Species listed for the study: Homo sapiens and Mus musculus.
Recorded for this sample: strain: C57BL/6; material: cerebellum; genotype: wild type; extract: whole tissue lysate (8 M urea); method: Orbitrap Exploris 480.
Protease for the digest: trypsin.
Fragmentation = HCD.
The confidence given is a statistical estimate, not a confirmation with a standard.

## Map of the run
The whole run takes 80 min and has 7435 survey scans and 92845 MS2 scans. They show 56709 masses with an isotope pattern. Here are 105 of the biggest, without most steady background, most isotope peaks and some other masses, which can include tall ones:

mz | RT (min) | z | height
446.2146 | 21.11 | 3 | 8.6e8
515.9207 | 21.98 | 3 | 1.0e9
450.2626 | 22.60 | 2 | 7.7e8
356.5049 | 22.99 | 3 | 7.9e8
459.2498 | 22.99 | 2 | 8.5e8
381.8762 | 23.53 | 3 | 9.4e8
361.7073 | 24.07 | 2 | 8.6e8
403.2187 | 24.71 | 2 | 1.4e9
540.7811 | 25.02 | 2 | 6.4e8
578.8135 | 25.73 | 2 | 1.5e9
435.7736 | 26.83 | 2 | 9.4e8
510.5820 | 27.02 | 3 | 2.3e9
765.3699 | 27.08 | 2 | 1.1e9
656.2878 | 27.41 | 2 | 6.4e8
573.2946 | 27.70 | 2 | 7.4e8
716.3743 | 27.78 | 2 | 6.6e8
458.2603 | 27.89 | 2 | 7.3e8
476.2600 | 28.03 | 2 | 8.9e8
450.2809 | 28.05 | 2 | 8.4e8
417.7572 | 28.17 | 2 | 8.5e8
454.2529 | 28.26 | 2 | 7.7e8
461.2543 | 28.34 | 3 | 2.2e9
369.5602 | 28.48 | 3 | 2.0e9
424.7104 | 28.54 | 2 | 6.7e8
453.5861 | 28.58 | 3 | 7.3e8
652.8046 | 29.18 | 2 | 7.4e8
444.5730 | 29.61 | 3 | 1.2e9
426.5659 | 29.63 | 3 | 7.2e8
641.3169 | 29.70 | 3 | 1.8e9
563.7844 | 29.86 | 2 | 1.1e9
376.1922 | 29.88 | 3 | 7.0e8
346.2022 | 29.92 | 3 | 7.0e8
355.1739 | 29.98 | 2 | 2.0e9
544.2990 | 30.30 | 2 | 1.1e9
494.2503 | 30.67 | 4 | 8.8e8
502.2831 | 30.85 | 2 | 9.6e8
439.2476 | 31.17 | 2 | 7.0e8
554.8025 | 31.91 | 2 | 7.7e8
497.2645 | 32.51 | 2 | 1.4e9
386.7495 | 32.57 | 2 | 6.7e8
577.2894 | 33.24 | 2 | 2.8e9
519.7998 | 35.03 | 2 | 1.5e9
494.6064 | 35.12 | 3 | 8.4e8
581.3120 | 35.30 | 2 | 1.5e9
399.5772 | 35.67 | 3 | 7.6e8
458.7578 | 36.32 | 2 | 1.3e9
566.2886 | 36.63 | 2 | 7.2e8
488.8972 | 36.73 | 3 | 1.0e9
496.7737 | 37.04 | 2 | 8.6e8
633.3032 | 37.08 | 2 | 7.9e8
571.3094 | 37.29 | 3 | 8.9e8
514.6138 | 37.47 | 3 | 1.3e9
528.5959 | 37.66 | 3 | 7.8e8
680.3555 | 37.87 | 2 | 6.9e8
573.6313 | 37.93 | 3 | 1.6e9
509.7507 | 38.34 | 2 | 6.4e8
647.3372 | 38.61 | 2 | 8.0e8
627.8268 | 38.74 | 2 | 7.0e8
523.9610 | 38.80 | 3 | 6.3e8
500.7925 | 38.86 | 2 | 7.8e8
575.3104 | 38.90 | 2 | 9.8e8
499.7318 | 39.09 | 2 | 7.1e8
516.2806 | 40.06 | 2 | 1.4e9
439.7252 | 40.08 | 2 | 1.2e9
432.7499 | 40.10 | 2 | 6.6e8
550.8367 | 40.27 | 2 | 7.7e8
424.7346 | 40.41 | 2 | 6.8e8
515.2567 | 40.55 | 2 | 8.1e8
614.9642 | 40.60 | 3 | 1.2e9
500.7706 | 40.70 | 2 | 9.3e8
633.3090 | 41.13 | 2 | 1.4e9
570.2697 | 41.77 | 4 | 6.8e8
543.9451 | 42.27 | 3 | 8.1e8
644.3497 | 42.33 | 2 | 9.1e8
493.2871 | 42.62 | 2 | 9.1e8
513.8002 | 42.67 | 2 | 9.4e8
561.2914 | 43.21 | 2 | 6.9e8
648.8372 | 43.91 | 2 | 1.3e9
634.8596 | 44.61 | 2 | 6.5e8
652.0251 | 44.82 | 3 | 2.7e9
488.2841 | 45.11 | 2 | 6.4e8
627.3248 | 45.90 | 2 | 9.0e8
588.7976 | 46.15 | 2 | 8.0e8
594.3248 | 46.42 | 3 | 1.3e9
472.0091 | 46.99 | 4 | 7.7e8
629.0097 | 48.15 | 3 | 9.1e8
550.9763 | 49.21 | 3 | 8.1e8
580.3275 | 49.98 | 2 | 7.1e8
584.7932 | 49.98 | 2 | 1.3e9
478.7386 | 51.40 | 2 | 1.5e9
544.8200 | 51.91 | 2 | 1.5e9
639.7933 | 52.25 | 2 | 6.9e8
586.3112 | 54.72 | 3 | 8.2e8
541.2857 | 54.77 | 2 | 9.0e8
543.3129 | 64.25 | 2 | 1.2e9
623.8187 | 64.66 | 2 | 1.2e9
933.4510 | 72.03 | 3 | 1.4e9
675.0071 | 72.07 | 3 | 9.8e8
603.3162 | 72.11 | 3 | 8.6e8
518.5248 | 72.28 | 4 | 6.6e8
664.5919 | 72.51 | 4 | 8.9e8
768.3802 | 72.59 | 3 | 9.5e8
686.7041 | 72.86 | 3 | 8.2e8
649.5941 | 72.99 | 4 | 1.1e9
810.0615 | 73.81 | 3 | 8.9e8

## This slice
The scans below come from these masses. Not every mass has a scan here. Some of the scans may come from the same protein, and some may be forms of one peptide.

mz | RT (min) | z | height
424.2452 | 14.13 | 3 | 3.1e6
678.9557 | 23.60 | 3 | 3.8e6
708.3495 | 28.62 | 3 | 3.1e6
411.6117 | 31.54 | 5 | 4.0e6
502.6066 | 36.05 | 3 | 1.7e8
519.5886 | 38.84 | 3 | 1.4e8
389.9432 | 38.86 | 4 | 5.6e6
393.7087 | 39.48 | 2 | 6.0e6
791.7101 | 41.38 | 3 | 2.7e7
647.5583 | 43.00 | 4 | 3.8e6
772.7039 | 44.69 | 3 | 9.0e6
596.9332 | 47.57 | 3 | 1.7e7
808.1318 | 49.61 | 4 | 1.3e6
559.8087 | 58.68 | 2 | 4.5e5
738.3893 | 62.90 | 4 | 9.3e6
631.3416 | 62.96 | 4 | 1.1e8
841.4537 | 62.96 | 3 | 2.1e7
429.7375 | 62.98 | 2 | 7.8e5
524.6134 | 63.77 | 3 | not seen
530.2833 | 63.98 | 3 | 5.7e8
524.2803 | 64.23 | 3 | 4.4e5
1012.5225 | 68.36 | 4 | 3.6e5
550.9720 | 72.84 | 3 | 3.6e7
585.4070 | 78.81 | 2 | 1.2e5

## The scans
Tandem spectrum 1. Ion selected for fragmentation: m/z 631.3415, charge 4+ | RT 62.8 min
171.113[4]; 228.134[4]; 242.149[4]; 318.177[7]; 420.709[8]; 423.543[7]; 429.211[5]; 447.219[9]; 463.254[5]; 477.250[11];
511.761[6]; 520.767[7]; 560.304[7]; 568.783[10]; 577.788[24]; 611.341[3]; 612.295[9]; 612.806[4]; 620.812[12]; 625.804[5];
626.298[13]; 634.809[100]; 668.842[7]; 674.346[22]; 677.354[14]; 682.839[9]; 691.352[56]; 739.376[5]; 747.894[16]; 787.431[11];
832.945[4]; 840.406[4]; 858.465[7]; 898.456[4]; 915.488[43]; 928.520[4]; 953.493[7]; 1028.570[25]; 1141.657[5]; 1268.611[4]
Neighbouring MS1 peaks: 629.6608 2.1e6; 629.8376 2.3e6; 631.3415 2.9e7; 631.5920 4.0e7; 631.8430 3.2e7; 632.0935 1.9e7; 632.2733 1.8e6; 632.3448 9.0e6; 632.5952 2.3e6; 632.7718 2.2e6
Fragment assignments: 318.177 y3+ +NGK | 447.219 y4+ +E | 560.304 y5+ +I | 674.346 y6+ +N | 787.431 y7+ +I | 858.465 y8+ +A | 915.488 y9+ +G | 1028.570 y10+ +I | 1141.657 y11+ +L | 611.341 b5+ | 840.406 b7+ +DN | 420.709 b7++ | 953.493 b8+ +I | 477.250 b8++ | 520.767 b9++ +S | 577.788 b10++ +N | 1268.611 b11+ +N | 634.809 b11++ | 423.543 b11+++ | 691.352 b12++ +L | 747.894 b13++ +L | 832.945 b15++ +IG | 429.211 y4-H2O+ | 898.456 y9-NH3+ | 511.761 b9-H2O++ | 568.783 b10-H2O++ | 625.804 b11-H2O++ | 626.298 b11-NH3++ | 682.839 b12-NH3++ | 739.376 b13-NH3++ | 171.113 int IG | 228.134 int NI | 242.149 int IGA
Peptide call: FRGHLDNISNNLLIGAINIENGK
Estimated confidence: 99%

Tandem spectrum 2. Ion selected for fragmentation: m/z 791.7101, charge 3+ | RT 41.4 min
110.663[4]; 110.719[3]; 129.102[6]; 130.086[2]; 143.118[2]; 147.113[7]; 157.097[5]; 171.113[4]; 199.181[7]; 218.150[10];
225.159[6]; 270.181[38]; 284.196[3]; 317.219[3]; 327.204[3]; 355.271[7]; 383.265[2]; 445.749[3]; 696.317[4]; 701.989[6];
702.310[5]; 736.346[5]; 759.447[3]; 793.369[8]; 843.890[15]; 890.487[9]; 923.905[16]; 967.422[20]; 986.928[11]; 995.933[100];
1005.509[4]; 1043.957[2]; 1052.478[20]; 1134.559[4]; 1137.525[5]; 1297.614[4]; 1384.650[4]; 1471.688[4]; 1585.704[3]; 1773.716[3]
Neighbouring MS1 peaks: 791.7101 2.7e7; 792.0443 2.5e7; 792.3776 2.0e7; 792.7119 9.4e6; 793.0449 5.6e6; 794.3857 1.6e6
Fragment assignments: 147.113 y1+ +K | 218.150 y2+ +A | 317.219 y3+ +V | 759.447 y8+ | 890.487 y9+ +M | 445.749 y9++ | 1005.509 y10+ +D | 1134.559 y11+ +E | 1297.614 y12+ +Y | 1384.650 y13+ +S | 1471.688 y14+ +S | 736.346 y14++ | 793.369 y15++ +N | 843.890 y16++ +T | 923.905 y17++ +C(+57.02) | 967.422 y18++ +S | 995.933 y19++ +G | 1052.478 y20++ +I | 701.989 y20+++ | 1137.525 y22++ +GL | 157.097 b2+ +VG | 270.181 b3+ +L | 383.265 b4+ +I | 130.086 y1-NH3+ | 986.928 y19-H2O++ | 1043.957 y20-NH3++ | 129.102 a2+ | 355.271 a4+ | 143.118 int GL-CO | 171.113 int GL | 284.196 int GLI
Peptide call: VGLIGSC(+57.02)TNSSYEDMGRSAAVAK
Estimated confidence: 99%

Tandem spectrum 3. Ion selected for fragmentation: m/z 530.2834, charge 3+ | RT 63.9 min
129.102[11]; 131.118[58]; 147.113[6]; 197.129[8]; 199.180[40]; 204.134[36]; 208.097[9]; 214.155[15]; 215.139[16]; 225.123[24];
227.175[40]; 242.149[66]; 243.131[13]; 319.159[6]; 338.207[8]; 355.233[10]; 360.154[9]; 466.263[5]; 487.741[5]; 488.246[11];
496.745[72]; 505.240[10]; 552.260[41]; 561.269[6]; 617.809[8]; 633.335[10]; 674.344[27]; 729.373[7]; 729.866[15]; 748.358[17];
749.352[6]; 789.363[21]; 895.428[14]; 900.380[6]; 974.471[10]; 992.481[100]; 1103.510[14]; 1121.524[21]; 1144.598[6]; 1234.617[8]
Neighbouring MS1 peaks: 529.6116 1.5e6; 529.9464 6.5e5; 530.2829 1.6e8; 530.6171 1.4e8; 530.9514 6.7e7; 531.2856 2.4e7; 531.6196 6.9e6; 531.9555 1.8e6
Fragment assignments: 147.113 y1+ +K | 204.134 y2+ +G | 319.159 y3+ +D | 505.240 y4+ +W | 633.335 y5+ +K | 748.358 y6+ +D | 895.428 y7+ +F | 992.481 y8+ +P | 496.745 y8++ | 1121.524 y9+ +E | 561.269 y9++ | 1234.617 y10+ +L | 617.809 y10++ | 674.344 y11++ +L | 242.149 b2+ +LQ | 355.233 b3+ +L | 129.102 y1-H2O+ | 974.471 y8-H2O+ | 487.741 y8-H2O++ | 1103.510 y9-H2O+ | 552.260 y9-H2O++ | 729.373 y12-H2O++ | 729.866 y12-NH3++ | 225.123 b2-NH3+ | 338.207 b3-NH3+ | 214.155 a2+ | 199.180 int LL-CO | 215.139 int LE-CO | 227.175 int LL | 243.131 int LE | 360.154 int PFD | 488.246 int PFDK
Peptide call: LQLLEPFDKWDGK
Estimated confidence: 99%

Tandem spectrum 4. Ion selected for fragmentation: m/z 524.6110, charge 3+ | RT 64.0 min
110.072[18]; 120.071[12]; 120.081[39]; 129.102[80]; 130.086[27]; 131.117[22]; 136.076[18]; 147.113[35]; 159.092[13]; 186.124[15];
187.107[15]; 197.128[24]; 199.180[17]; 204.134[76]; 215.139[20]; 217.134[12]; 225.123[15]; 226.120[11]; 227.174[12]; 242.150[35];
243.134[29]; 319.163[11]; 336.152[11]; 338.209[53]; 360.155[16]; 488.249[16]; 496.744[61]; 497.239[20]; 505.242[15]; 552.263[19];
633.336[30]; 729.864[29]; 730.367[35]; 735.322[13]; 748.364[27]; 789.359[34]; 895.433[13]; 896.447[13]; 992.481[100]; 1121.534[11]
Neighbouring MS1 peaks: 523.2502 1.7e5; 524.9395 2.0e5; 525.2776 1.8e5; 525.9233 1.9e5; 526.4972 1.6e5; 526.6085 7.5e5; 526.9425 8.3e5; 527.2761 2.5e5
Fragment assignments: none made
Peptide call: not identified

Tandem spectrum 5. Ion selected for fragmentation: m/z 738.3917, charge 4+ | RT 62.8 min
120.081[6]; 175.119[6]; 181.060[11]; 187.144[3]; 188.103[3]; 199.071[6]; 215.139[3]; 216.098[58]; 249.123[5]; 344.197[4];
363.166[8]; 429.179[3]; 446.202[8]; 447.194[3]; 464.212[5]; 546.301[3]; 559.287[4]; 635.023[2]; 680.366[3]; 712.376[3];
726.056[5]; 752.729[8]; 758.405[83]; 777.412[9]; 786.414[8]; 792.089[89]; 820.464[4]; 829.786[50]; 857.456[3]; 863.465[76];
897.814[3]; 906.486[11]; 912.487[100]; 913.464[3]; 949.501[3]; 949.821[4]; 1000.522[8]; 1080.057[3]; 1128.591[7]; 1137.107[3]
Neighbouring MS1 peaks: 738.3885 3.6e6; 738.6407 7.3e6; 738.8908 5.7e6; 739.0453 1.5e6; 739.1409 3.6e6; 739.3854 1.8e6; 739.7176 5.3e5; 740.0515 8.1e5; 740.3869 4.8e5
Fragment assignments: 175.119 y1+ +R | 820.464 y7+ | 546.301 y9++ +RD | 635.023 y16+++ | 726.056 y19+++ +GSE | 1137.107 y20++ +P | 758.405 y20+++ | 792.089 y21+++ +T | 829.786 y22+++ +I | 863.465 y23+++ +T | 912.487 y24+++ +F | 216.098 b2+ +SQ | 363.166 b3+ +F | 464.212 b4+ +T | 1080.057 y19-NH3++ | 1128.591 y20-NH3++ | 199.071 b2-NH3+ | 446.202 b4-H2O+ | 559.287 b5-H2O+ | 188.103 a2+ | 187.144 int TI-CO | 215.139 int TI | 249.123 int FT | 120.081 imm. F
Peptide call: SQFTITPGSEQIRATIERDGYAQILR
Estimated confidence: 90%

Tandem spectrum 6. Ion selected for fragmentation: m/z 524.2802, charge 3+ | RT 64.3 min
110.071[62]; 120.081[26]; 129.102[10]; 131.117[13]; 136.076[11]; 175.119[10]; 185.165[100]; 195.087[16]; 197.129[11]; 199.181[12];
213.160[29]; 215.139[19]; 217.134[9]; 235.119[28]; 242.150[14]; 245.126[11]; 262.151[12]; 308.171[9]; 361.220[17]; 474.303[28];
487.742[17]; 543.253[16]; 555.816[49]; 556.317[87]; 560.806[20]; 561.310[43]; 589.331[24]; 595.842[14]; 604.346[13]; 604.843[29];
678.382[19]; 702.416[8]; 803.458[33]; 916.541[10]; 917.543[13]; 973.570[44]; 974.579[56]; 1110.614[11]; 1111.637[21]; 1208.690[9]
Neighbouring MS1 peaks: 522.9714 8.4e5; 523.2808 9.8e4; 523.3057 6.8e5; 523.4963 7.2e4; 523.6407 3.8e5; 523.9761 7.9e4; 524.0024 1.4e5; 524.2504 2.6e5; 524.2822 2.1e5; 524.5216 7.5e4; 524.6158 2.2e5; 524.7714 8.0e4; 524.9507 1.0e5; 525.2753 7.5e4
Fragment assignments: none made
Peptide call: no peptide assigned

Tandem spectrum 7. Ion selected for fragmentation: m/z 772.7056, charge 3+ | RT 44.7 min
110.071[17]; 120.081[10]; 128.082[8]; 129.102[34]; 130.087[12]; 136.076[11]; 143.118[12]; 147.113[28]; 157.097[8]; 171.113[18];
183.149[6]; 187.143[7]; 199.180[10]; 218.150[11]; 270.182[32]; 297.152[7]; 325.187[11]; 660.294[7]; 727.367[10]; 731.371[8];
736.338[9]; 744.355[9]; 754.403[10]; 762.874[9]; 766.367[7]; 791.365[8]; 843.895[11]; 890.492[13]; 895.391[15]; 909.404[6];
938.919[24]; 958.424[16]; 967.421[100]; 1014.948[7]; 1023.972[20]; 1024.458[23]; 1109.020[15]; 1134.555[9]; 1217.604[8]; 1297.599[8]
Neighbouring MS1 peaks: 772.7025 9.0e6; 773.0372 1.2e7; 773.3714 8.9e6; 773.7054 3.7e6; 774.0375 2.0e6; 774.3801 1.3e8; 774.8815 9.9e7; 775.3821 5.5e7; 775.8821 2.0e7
Against scan 2, this peptide measures about 57.01 Da lighter. The peaks in common include that scan's b3+, y1+, y2+, y9+, y11+, y12+, y14++ and y16++. Moved by the same mass, divided by the ion's charge: scan 2's y17++ to 895.391, y18++ to 938.919, y19++ to 967.421, y20++ to 1023.972, y22++ to 1109.020.
Fragment assignments: 147.113 y1+ +K | 218.150 y2+ +A | 890.492 y9+ | 1134.555 y11+ +ED | 1297.599 y12+ +Y | 736.338 y14++ +SS | 843.895 y16++ +TN | 895.391 y17++ +C | 938.919 y18++ +S | 967.421 y19++ +G | 1023.972 y20++ +I | 1109.020 y22++ +GL | 157.097 b2+ +VG | 270.182 b3+ +L | 731.371 b8+ | 130.087 y1-NH3+ | 958.424 y19-H2O++ | 1014.948 y20-H2O++ | 129.102 a2+ | 143.118 int GL-CO | 171.113 int GL | 136.076 imm. Y
Peptide call: VGLIGSCTNSSYEDMGRSAAVAK
Estimated confidence: 99%

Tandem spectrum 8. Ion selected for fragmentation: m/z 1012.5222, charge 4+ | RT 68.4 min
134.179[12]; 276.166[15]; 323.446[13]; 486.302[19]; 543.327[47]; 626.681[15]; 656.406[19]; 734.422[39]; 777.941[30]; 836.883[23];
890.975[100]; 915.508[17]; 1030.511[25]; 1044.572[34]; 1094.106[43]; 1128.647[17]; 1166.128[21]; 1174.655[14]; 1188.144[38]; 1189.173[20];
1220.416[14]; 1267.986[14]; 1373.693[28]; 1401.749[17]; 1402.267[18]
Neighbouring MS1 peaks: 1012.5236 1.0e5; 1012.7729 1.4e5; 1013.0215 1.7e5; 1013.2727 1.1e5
Fragment assignments: 276.166 y2+ +TR | 486.302 y4+ +PL | 543.327 y5+ +G | 656.406 y6+ +L | 1030.511 y10+ | 836.883 y17++ | 734.422 b13++ | 777.941 b14++ +S | 890.975 b16++ +PE | 626.681 b17+++ +P | 1044.572 b19++ +PL | 1094.106 b20++ +V | 1188.144 b22++ +ST | 1401.749 b27++
Peptide call: RRETEALLQSIGISPEPPLVSTPSDAGSQDSGDLGPLTR
Estimated confidence: 90%

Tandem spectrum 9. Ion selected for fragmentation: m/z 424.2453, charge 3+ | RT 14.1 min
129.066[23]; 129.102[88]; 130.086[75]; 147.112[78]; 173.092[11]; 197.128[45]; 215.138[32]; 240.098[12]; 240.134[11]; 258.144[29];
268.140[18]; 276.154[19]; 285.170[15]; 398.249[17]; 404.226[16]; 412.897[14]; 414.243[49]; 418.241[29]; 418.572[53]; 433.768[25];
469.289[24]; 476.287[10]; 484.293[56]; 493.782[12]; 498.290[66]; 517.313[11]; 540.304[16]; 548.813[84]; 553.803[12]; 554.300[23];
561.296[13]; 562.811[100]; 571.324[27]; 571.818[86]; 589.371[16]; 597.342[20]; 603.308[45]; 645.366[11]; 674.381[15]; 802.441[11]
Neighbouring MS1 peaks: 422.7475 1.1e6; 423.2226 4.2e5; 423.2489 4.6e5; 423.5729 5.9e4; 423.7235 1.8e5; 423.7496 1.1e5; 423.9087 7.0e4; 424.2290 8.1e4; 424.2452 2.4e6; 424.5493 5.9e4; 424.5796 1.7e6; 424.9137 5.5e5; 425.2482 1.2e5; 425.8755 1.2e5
Fragment assignments: 147.112 y1+ +K | 276.154 y2+ +E | 561.296 y4+ +RE | 674.381 y5+ +I | 802.441 y6+ +Q | 493.782 y8++ +LA | 285.170 b2+ +QR | 398.249 b3+ +L | 469.289 b4+ +A | 597.342 b5+ +Q | 433.768 b7++ +IR | 498.290 b8++ +E | 562.811 b9++ +E | 129.102 y1-H2O+ | 130.086 y1-NH3+ | 258.144 y2-H2O+ | 268.140 b2-NH3+ | 553.803 b9-H2O++ | 554.300 b9-NH3++ | 418.241 parent-H2O+++ | 418.572 parent-NH3+++
Peptide call: QRLAQIREEK
Estimated confidence: 99%

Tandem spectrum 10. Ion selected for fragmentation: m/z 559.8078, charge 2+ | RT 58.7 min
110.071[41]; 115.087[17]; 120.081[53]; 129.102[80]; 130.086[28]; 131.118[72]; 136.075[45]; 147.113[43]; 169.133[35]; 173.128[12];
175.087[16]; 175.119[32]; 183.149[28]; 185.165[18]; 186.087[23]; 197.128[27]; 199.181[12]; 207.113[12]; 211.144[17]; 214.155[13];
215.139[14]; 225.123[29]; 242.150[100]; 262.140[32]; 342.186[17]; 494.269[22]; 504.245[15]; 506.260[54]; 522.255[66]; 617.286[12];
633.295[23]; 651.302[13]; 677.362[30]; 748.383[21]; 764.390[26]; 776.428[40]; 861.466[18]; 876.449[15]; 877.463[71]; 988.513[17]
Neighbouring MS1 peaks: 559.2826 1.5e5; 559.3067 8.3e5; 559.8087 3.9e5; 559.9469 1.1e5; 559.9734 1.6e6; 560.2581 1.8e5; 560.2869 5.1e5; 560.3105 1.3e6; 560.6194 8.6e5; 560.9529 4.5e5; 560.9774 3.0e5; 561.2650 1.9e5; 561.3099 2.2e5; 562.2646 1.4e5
Against scan 3, this peptide measures about 470.23 Da lighter. The peaks in common include scan 3's b2+ and y1+. Shifted by that mass: that scan's y8+ to 522.255 (y4+ here), y9+ to 651.302 (y5+ here), y10+ to 764.390 (y6+ here).
Fragment assignments: 147.113 y1+ +K | 262.140 y2+ +D | 522.255 y4+ +P(+15.99)F | 651.302 y5+ +E | 764.390 y6+ +L | 877.463 y7+ +L | 242.150 b2+ +LQ | 129.102 y1-H2O+ | 130.086 y1-NH3+ | 504.245 y4-H2O+ | 633.295 y5-H2O+ | 988.513 y8-NH3+ | 494.269 y8-H2O++ | 225.123 b2-NH3+ | 214.155 a2+ | 120.081 imm. F
Peptide call: LQLLEP(+15.99)FDK
Estimated confidence: 70%

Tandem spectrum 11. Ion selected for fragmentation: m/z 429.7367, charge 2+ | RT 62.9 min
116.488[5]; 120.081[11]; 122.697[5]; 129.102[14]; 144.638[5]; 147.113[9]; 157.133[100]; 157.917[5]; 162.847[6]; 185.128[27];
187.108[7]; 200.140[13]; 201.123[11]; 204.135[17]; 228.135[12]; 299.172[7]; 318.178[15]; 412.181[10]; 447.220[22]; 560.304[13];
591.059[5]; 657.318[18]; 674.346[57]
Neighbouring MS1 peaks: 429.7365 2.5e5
Relative to scan 1, this peptide measures about 1663.88 Da lighter. The two peak together, so the shorter may have broken off the longer in the ion source. Shared peaks include scan 1's y3+, y4+, y5+ and y6+.
Fragment assignments: 147.113 y1+ +K | 204.135 y2+ +G | 318.178 y3+ +N | 447.220 y4+ +E | 560.304 y5+ +I | 674.346 y6+ +N | 185.128 b2+ +AI | 299.172 b3+ +N | 129.102 y1-H2O+ | 187.108 y2-NH3+ | 657.318 y6-NH3+ | 157.133 a2+ | 200.140 int IN-CO | 228.135 int IN
Peptide call: AINIENGK
Estimated confidence: 99%

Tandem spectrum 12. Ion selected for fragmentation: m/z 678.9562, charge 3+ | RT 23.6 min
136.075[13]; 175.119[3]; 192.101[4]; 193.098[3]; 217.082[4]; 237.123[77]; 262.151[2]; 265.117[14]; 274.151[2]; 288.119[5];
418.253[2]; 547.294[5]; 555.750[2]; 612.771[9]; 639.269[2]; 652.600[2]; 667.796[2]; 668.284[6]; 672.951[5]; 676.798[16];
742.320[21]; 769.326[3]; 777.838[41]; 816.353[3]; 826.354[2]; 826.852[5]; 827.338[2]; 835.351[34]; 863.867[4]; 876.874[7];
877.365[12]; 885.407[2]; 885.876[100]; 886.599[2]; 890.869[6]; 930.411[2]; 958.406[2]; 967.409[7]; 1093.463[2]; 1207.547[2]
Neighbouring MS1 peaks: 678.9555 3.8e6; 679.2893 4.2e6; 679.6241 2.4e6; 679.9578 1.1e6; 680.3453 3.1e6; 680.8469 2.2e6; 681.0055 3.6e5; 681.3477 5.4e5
Fragment assignments: 175.119 y1+ +R | 262.151 y2+ +S | 418.253 y3+ +R | 547.294 y4+ +E | 274.151 y4++ | 555.750 y9++ | 612.771 y10++ +N | 676.798 y11++ +Q | 742.320 y12++ +M | 777.838 y13++ +A | 835.351 y14++ +D | 885.876 y15++ +T | 967.409 y16++ +Y | 265.117 b2+ +TY | 816.353 y7-NH3+ | 1093.463 y9-NH3+ | 667.796 y11-H2O++ | 668.284 y11-NH3++ | 769.326 y13-NH3++ | 826.354 y14-H2O++ | 876.874 y15-H2O++ | 877.365 y15-NH3++ | 958.406 y16-H2O++ | 237.123 a2+ | 672.951 parent-H2O+++ | 217.082 int TD | 288.119 int TDA | 136.075 imm. Y
Peptide call: TYTDAMQNYNGNDERSR
Estimated confidence: 99%

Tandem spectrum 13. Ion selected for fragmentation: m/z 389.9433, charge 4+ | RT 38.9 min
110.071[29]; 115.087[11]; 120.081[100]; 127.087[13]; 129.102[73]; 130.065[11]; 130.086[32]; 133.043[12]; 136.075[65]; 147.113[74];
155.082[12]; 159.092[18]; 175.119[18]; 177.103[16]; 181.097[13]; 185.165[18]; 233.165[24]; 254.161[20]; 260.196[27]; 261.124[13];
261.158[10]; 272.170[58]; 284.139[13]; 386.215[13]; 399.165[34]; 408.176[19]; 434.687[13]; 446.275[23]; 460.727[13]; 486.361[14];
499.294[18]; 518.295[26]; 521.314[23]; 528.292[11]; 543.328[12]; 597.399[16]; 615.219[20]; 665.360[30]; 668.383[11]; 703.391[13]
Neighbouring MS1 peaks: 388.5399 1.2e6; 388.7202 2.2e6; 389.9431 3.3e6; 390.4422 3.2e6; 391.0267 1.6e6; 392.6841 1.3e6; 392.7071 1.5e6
Fragment assignments: 147.113 y1+ +K | 260.196 y2+ +L | 446.275 y3+ +W | 543.328 y4+ +P | 272.170 y4++ | 615.219 b5+ | 129.102 y1-H2O+ | 130.086 y1-NH3+ | 399.165 b7-H2O++ | 434.687 b8-H2O++ | 133.043 a1+ | 110.071 imm. H | 159.092 imm. W
Peptide call: C(+57.02)TTDHISAAGPWLK
Estimated confidence: 90%

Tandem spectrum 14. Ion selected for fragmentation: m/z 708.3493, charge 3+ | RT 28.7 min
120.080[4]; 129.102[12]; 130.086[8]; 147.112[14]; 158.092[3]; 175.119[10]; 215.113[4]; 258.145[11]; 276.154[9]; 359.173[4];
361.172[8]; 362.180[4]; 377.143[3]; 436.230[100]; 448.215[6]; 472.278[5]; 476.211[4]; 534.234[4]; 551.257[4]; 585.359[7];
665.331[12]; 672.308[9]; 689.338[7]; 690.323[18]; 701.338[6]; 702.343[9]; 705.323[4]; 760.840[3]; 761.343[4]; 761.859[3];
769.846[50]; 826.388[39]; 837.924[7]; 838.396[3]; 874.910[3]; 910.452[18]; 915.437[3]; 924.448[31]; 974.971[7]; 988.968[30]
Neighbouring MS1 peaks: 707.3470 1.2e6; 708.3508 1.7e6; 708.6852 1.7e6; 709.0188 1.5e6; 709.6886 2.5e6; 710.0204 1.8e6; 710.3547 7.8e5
Fragment assignments: 147.112 y1+ +K | 276.154 y2+ +E | 472.278 y4+ +PV | 585.359 y5+ +L | 837.924 y14++ | 665.331 y16+++ +YR | 769.846 b12++ | 826.388 b13++ +L | 874.910 b14++ +P | 924.448 b15++ +V | 988.968 b16++ +E | 129.102 y1-H2O+ | 130.086 y1-NH3+ | 258.145 y2-H2O+ | 760.840 b12-H2O++ | 915.437 b15-H2O++ | 702.343 parent-H2O+++ | 761.343 b12-H2O++ iso1
Peptide call: EYRPYETERQADLPVEK
Estimated confidence: 90%

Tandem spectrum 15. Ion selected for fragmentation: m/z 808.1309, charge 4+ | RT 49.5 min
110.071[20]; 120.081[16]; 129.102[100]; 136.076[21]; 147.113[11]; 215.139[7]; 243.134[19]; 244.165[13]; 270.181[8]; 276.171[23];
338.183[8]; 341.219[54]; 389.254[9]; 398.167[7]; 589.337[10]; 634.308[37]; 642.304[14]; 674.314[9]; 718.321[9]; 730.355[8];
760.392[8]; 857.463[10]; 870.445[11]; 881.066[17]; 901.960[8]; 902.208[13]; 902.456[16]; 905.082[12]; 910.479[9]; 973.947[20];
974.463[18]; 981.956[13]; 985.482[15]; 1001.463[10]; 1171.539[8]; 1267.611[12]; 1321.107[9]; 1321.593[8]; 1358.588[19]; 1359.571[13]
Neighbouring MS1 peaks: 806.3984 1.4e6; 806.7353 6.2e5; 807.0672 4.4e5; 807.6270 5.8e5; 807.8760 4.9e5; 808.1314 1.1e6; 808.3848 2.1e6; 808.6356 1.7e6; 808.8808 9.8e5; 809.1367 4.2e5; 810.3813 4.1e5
Fragment assignments: none made
Peptide call: unknown

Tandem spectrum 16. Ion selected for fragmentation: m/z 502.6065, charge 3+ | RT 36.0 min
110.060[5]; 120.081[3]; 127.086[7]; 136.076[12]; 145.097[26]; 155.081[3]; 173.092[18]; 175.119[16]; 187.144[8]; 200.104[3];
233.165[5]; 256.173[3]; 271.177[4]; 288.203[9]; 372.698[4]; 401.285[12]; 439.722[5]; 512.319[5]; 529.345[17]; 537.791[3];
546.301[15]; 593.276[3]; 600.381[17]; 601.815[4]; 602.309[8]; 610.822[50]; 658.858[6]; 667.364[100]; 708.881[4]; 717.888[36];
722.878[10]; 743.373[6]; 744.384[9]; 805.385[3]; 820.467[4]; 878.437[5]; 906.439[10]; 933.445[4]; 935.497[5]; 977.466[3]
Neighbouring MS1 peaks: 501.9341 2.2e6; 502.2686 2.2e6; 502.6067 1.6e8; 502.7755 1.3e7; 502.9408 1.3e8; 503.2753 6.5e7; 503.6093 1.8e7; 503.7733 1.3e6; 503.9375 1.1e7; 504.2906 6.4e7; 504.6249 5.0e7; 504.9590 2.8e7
Relative to scan 5, the neutral mass is about 1444.74 Da lighter. The peaks in common include that scan's y1+, y7+ and y9++.
Fragment assignments: 175.119 y1+ +R | 288.203 y2+ +L | 401.285 y3+ +I | 529.345 y4+ +Q | 600.381 y5+ +A | 820.467 y7+ +GY | 935.497 y8+ +D | 546.301 y9++ +R | 610.822 y10++ +E | 667.364 y11++ +I | 717.888 y12++ +T | 173.092 b2+ +AT | 743.373 b7+ | 906.439 b8+ +Y | 977.466 b9+ +A | 271.177 y2-NH3+ | 512.319 y4-NH3+ | 537.791 y9-NH3++ | 601.815 y10-H2O++ | 602.309 y10-NH3++ | 708.881 y12-H2O++ | 155.081 b2-H2O+ | 145.097 a2+ | 878.437 a8+ | 200.104 int AQ | 136.076 imm. Y
Peptide call: ATIERDGYAQILR
Estimated confidence: 99%

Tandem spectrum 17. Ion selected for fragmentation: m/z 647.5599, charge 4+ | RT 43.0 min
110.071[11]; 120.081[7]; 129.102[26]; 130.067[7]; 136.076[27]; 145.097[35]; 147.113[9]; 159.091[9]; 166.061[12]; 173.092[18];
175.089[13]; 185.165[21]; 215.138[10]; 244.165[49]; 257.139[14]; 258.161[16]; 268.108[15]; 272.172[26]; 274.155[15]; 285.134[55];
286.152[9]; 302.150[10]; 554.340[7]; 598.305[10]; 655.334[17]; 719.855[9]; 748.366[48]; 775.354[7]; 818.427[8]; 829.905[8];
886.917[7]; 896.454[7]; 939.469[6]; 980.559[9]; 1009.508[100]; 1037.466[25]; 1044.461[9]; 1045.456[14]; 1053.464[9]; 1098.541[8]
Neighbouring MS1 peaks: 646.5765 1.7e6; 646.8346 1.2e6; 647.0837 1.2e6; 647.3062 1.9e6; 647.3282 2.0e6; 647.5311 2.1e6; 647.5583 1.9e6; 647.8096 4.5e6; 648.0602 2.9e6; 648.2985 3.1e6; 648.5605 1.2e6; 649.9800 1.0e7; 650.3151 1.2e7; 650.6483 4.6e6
Fragment assignments: 272.172 y2+ +PR | 655.334 y12++ | 719.855 y13++ +E | 748.366 y14++ +G | 829.905 y15++ +Y | 886.917 y16++ +N | 302.150 b2+ +W(+15.99)V | 1037.466 b19++ | 175.089 a1+ | 274.155 a2+ | 110.071 imm. H | 136.076 imm. Y | 159.091 imm. W
Peptide call: W(+15.99)VVIGDENYGEGSSREHAALEPR
Estimated confidence: 35%

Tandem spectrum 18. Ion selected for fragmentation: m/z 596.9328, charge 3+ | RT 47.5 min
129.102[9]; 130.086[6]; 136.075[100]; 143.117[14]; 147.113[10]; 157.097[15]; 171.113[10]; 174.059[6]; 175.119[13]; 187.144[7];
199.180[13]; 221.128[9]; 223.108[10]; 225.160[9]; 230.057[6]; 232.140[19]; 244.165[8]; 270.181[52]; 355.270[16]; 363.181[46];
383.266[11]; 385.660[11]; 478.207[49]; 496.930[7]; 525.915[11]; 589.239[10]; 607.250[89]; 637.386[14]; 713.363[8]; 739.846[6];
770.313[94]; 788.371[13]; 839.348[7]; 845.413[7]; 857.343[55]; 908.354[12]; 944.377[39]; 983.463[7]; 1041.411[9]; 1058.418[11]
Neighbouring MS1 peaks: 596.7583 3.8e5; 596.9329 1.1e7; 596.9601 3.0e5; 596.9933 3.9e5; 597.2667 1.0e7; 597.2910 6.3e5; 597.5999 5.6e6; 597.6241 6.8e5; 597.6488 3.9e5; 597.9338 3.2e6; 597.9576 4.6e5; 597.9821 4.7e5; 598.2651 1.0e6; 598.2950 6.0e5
Relative to scan 7, this peptide measures about 527.32 Da lighter. The peaks in common include that scan's b2+ and b3+. Moved by the same mass: that scan's y9+ to 363.181 (y3+ here), y11+ to 607.250 (y5+ here).
Fragment assignments: 175.119 y1+ +R | 232.140 y2+ +G | 363.181 y3+ +M | 478.207 y4+ +D | 607.250 y5+ +E | 770.313 y6+ +Y | 385.660 y6++ | 857.343 y7+ +S | 944.377 y8+ +S | 1058.418 y9+ +N | 157.097 b2+ +VG | 270.181 b3+ +L | 383.266 b4+ +I | 845.413 b9+ | 589.239 y5-H2O+ | 713.363 b8-H2O+ | 129.102 a2+ | 355.270 a4+ | 143.117 int GL-CO | 171.113 int GL | 136.075 imm. Y
Peptide call: VGLIGSCTNSSYEDMGR
Estimated confidence: 99%

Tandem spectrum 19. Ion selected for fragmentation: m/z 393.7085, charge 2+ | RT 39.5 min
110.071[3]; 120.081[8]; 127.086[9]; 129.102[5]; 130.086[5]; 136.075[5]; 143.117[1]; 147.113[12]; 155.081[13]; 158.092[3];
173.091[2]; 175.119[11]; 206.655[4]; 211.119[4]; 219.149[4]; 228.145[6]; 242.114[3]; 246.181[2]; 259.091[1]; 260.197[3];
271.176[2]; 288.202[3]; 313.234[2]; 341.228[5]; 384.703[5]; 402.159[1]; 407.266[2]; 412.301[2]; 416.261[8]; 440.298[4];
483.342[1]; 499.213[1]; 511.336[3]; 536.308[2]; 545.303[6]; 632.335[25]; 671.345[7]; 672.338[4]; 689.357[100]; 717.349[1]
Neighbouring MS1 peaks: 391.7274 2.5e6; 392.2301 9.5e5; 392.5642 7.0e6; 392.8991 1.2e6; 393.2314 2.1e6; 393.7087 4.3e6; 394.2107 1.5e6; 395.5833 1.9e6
Fragment assignments: 175.119 y1+ +R | 288.202 y2+ +I | 416.261 y3+ +Q | 545.303 y4+ +E | 632.335 y5+ +S | 689.357 y6+ +G | 155.081 b2+ +PG | 242.114 b3+ +S | 499.213 b5+ +EQ | 158.092 y1-NH3+ | 271.176 y2-NH3+ | 671.345 y6-H2O+ | 127.086 a2+ | 384.703 parent-H2O++ | 402.159 int GSEQ
Peptide call: PGSEQIR
Estimated confidence: 98%

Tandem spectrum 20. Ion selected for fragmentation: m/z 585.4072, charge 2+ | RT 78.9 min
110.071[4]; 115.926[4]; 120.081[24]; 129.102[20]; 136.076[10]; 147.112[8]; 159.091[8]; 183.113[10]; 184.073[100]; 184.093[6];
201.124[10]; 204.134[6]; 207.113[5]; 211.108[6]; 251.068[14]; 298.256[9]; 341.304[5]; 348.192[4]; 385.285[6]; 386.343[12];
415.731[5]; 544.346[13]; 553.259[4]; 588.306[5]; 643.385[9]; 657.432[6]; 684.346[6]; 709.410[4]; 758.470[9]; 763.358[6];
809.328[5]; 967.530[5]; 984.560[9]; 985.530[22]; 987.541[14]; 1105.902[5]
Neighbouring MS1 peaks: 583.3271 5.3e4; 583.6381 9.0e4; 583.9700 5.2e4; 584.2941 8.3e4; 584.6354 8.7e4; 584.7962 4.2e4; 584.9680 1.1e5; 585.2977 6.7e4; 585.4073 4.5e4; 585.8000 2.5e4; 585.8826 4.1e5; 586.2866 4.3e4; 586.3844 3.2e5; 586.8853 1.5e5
Fragment assignments: none made
Peptide call: not identified

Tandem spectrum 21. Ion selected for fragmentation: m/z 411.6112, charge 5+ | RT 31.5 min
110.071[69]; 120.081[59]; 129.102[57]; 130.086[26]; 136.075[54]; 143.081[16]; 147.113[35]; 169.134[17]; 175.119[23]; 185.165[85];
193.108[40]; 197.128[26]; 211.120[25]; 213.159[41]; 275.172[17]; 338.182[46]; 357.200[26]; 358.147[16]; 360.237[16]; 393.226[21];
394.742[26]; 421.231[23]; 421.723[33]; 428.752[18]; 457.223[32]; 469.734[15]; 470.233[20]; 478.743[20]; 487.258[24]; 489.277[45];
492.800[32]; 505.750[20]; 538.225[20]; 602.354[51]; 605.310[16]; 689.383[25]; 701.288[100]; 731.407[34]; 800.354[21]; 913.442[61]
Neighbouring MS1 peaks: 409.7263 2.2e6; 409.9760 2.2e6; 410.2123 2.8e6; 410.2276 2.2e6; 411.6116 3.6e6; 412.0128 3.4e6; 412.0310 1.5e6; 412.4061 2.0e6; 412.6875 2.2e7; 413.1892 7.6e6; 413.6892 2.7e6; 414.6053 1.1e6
Fragment assignments: 147.113 y1+ +K | 360.237 y3+ +RG | 489.277 y4+ +E | 731.407 y6+ +EI | 487.258 y8++ +NQ | 213.159 b2+ +IV | 913.442 b8+ | 457.223 b8++ | 505.750 b9++ +P | 129.102 y1-H2O+ | 130.086 y1-NH3+ | 357.200 y6-H2O++ | 421.231 y7-H2O++ | 421.723 y7-NH3++ | 478.743 y8-NH3++ | 185.165 a2+ | 110.071 imm. H | 136.075 imm. Y
Peptide call: IVYGHLDDPANQEIERGK
Estimated confidence: 99%

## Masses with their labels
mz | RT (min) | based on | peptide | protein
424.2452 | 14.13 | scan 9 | QRLAQIREEK | Dync1i1 (or a close relative)
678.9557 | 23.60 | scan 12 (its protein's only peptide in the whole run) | TYTDAMQNYNGNDERSR | Tspan7 (rests on one peptide)
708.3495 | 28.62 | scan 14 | EYRPYETERQADLPVEK | Habp4
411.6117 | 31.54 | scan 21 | IVYGHLDDPANQEIERGK | Aco2
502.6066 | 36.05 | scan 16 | ATIERDGYAQILR | Aco2
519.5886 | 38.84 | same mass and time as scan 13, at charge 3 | C(+57.02)TTDHISAAGPWLK | Aco2
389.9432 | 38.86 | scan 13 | C(+57.02)TTDHISAAGPWLK | Aco2
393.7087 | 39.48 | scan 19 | PGSEQIR | Aco2 (or a close relative)
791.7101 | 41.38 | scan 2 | VGLIGSC(+57.02)TNSSYEDMGRSAAVAK | Aco2
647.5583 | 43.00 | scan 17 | W(+15.99)VVIGDENYGEGSSREHAALEPR (only a guess) | Aco2, if the peptide is right
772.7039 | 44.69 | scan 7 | VGLIGSCTNSSYEDMGRSAAVAK | Aco2
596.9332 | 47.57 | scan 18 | VGLIGSCTNSSYEDMGR | Aco2
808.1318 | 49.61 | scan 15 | no label | -
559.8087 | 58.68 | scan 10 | LQLLEP(+15.99)FDK (uncertain) | Aco2, if the peptide is right
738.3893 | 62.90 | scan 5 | SQFTITPGSEQIRATIERDGYAQILR | Aco2
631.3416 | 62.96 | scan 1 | FRGHLDNISNNLLIGAINIENGK | Aco2
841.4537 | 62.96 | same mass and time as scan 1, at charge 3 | FRGHLDNISNNLLIGAINIENGK | Aco2
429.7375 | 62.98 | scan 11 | AINIENGK | Aco2
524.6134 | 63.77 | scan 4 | no label | -
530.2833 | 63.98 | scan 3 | LQLLEPFDKWDGK | Aco2
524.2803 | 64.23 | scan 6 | no label | -
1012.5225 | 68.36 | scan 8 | RRETEALLQSIGISPEPPLVSTPSDAGSQDSGDLGPLTR | a variant or close relative of Dync1i1
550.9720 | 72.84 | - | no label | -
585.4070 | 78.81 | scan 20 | no label | -

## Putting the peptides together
- Scans 1, 2, 3, 5, 7, 11, 13, 16, 18, 19 and 21: 10 peptides of Aconitate hydratase, mitochondrial (Aco2, Q99KI0). These scans cover residues 69-86, 379-401, 412-437, 565-577 and 592-628 of its 780 residues. 1 of the peptides could also come from a close relative. Scans 10 and 17 may belong here too.
- Scans 8 and 9: 2 peptides of Cytoplasmic dynein 1 intermediate chain 1 (Dync1i1, O88485) or of its close relatives.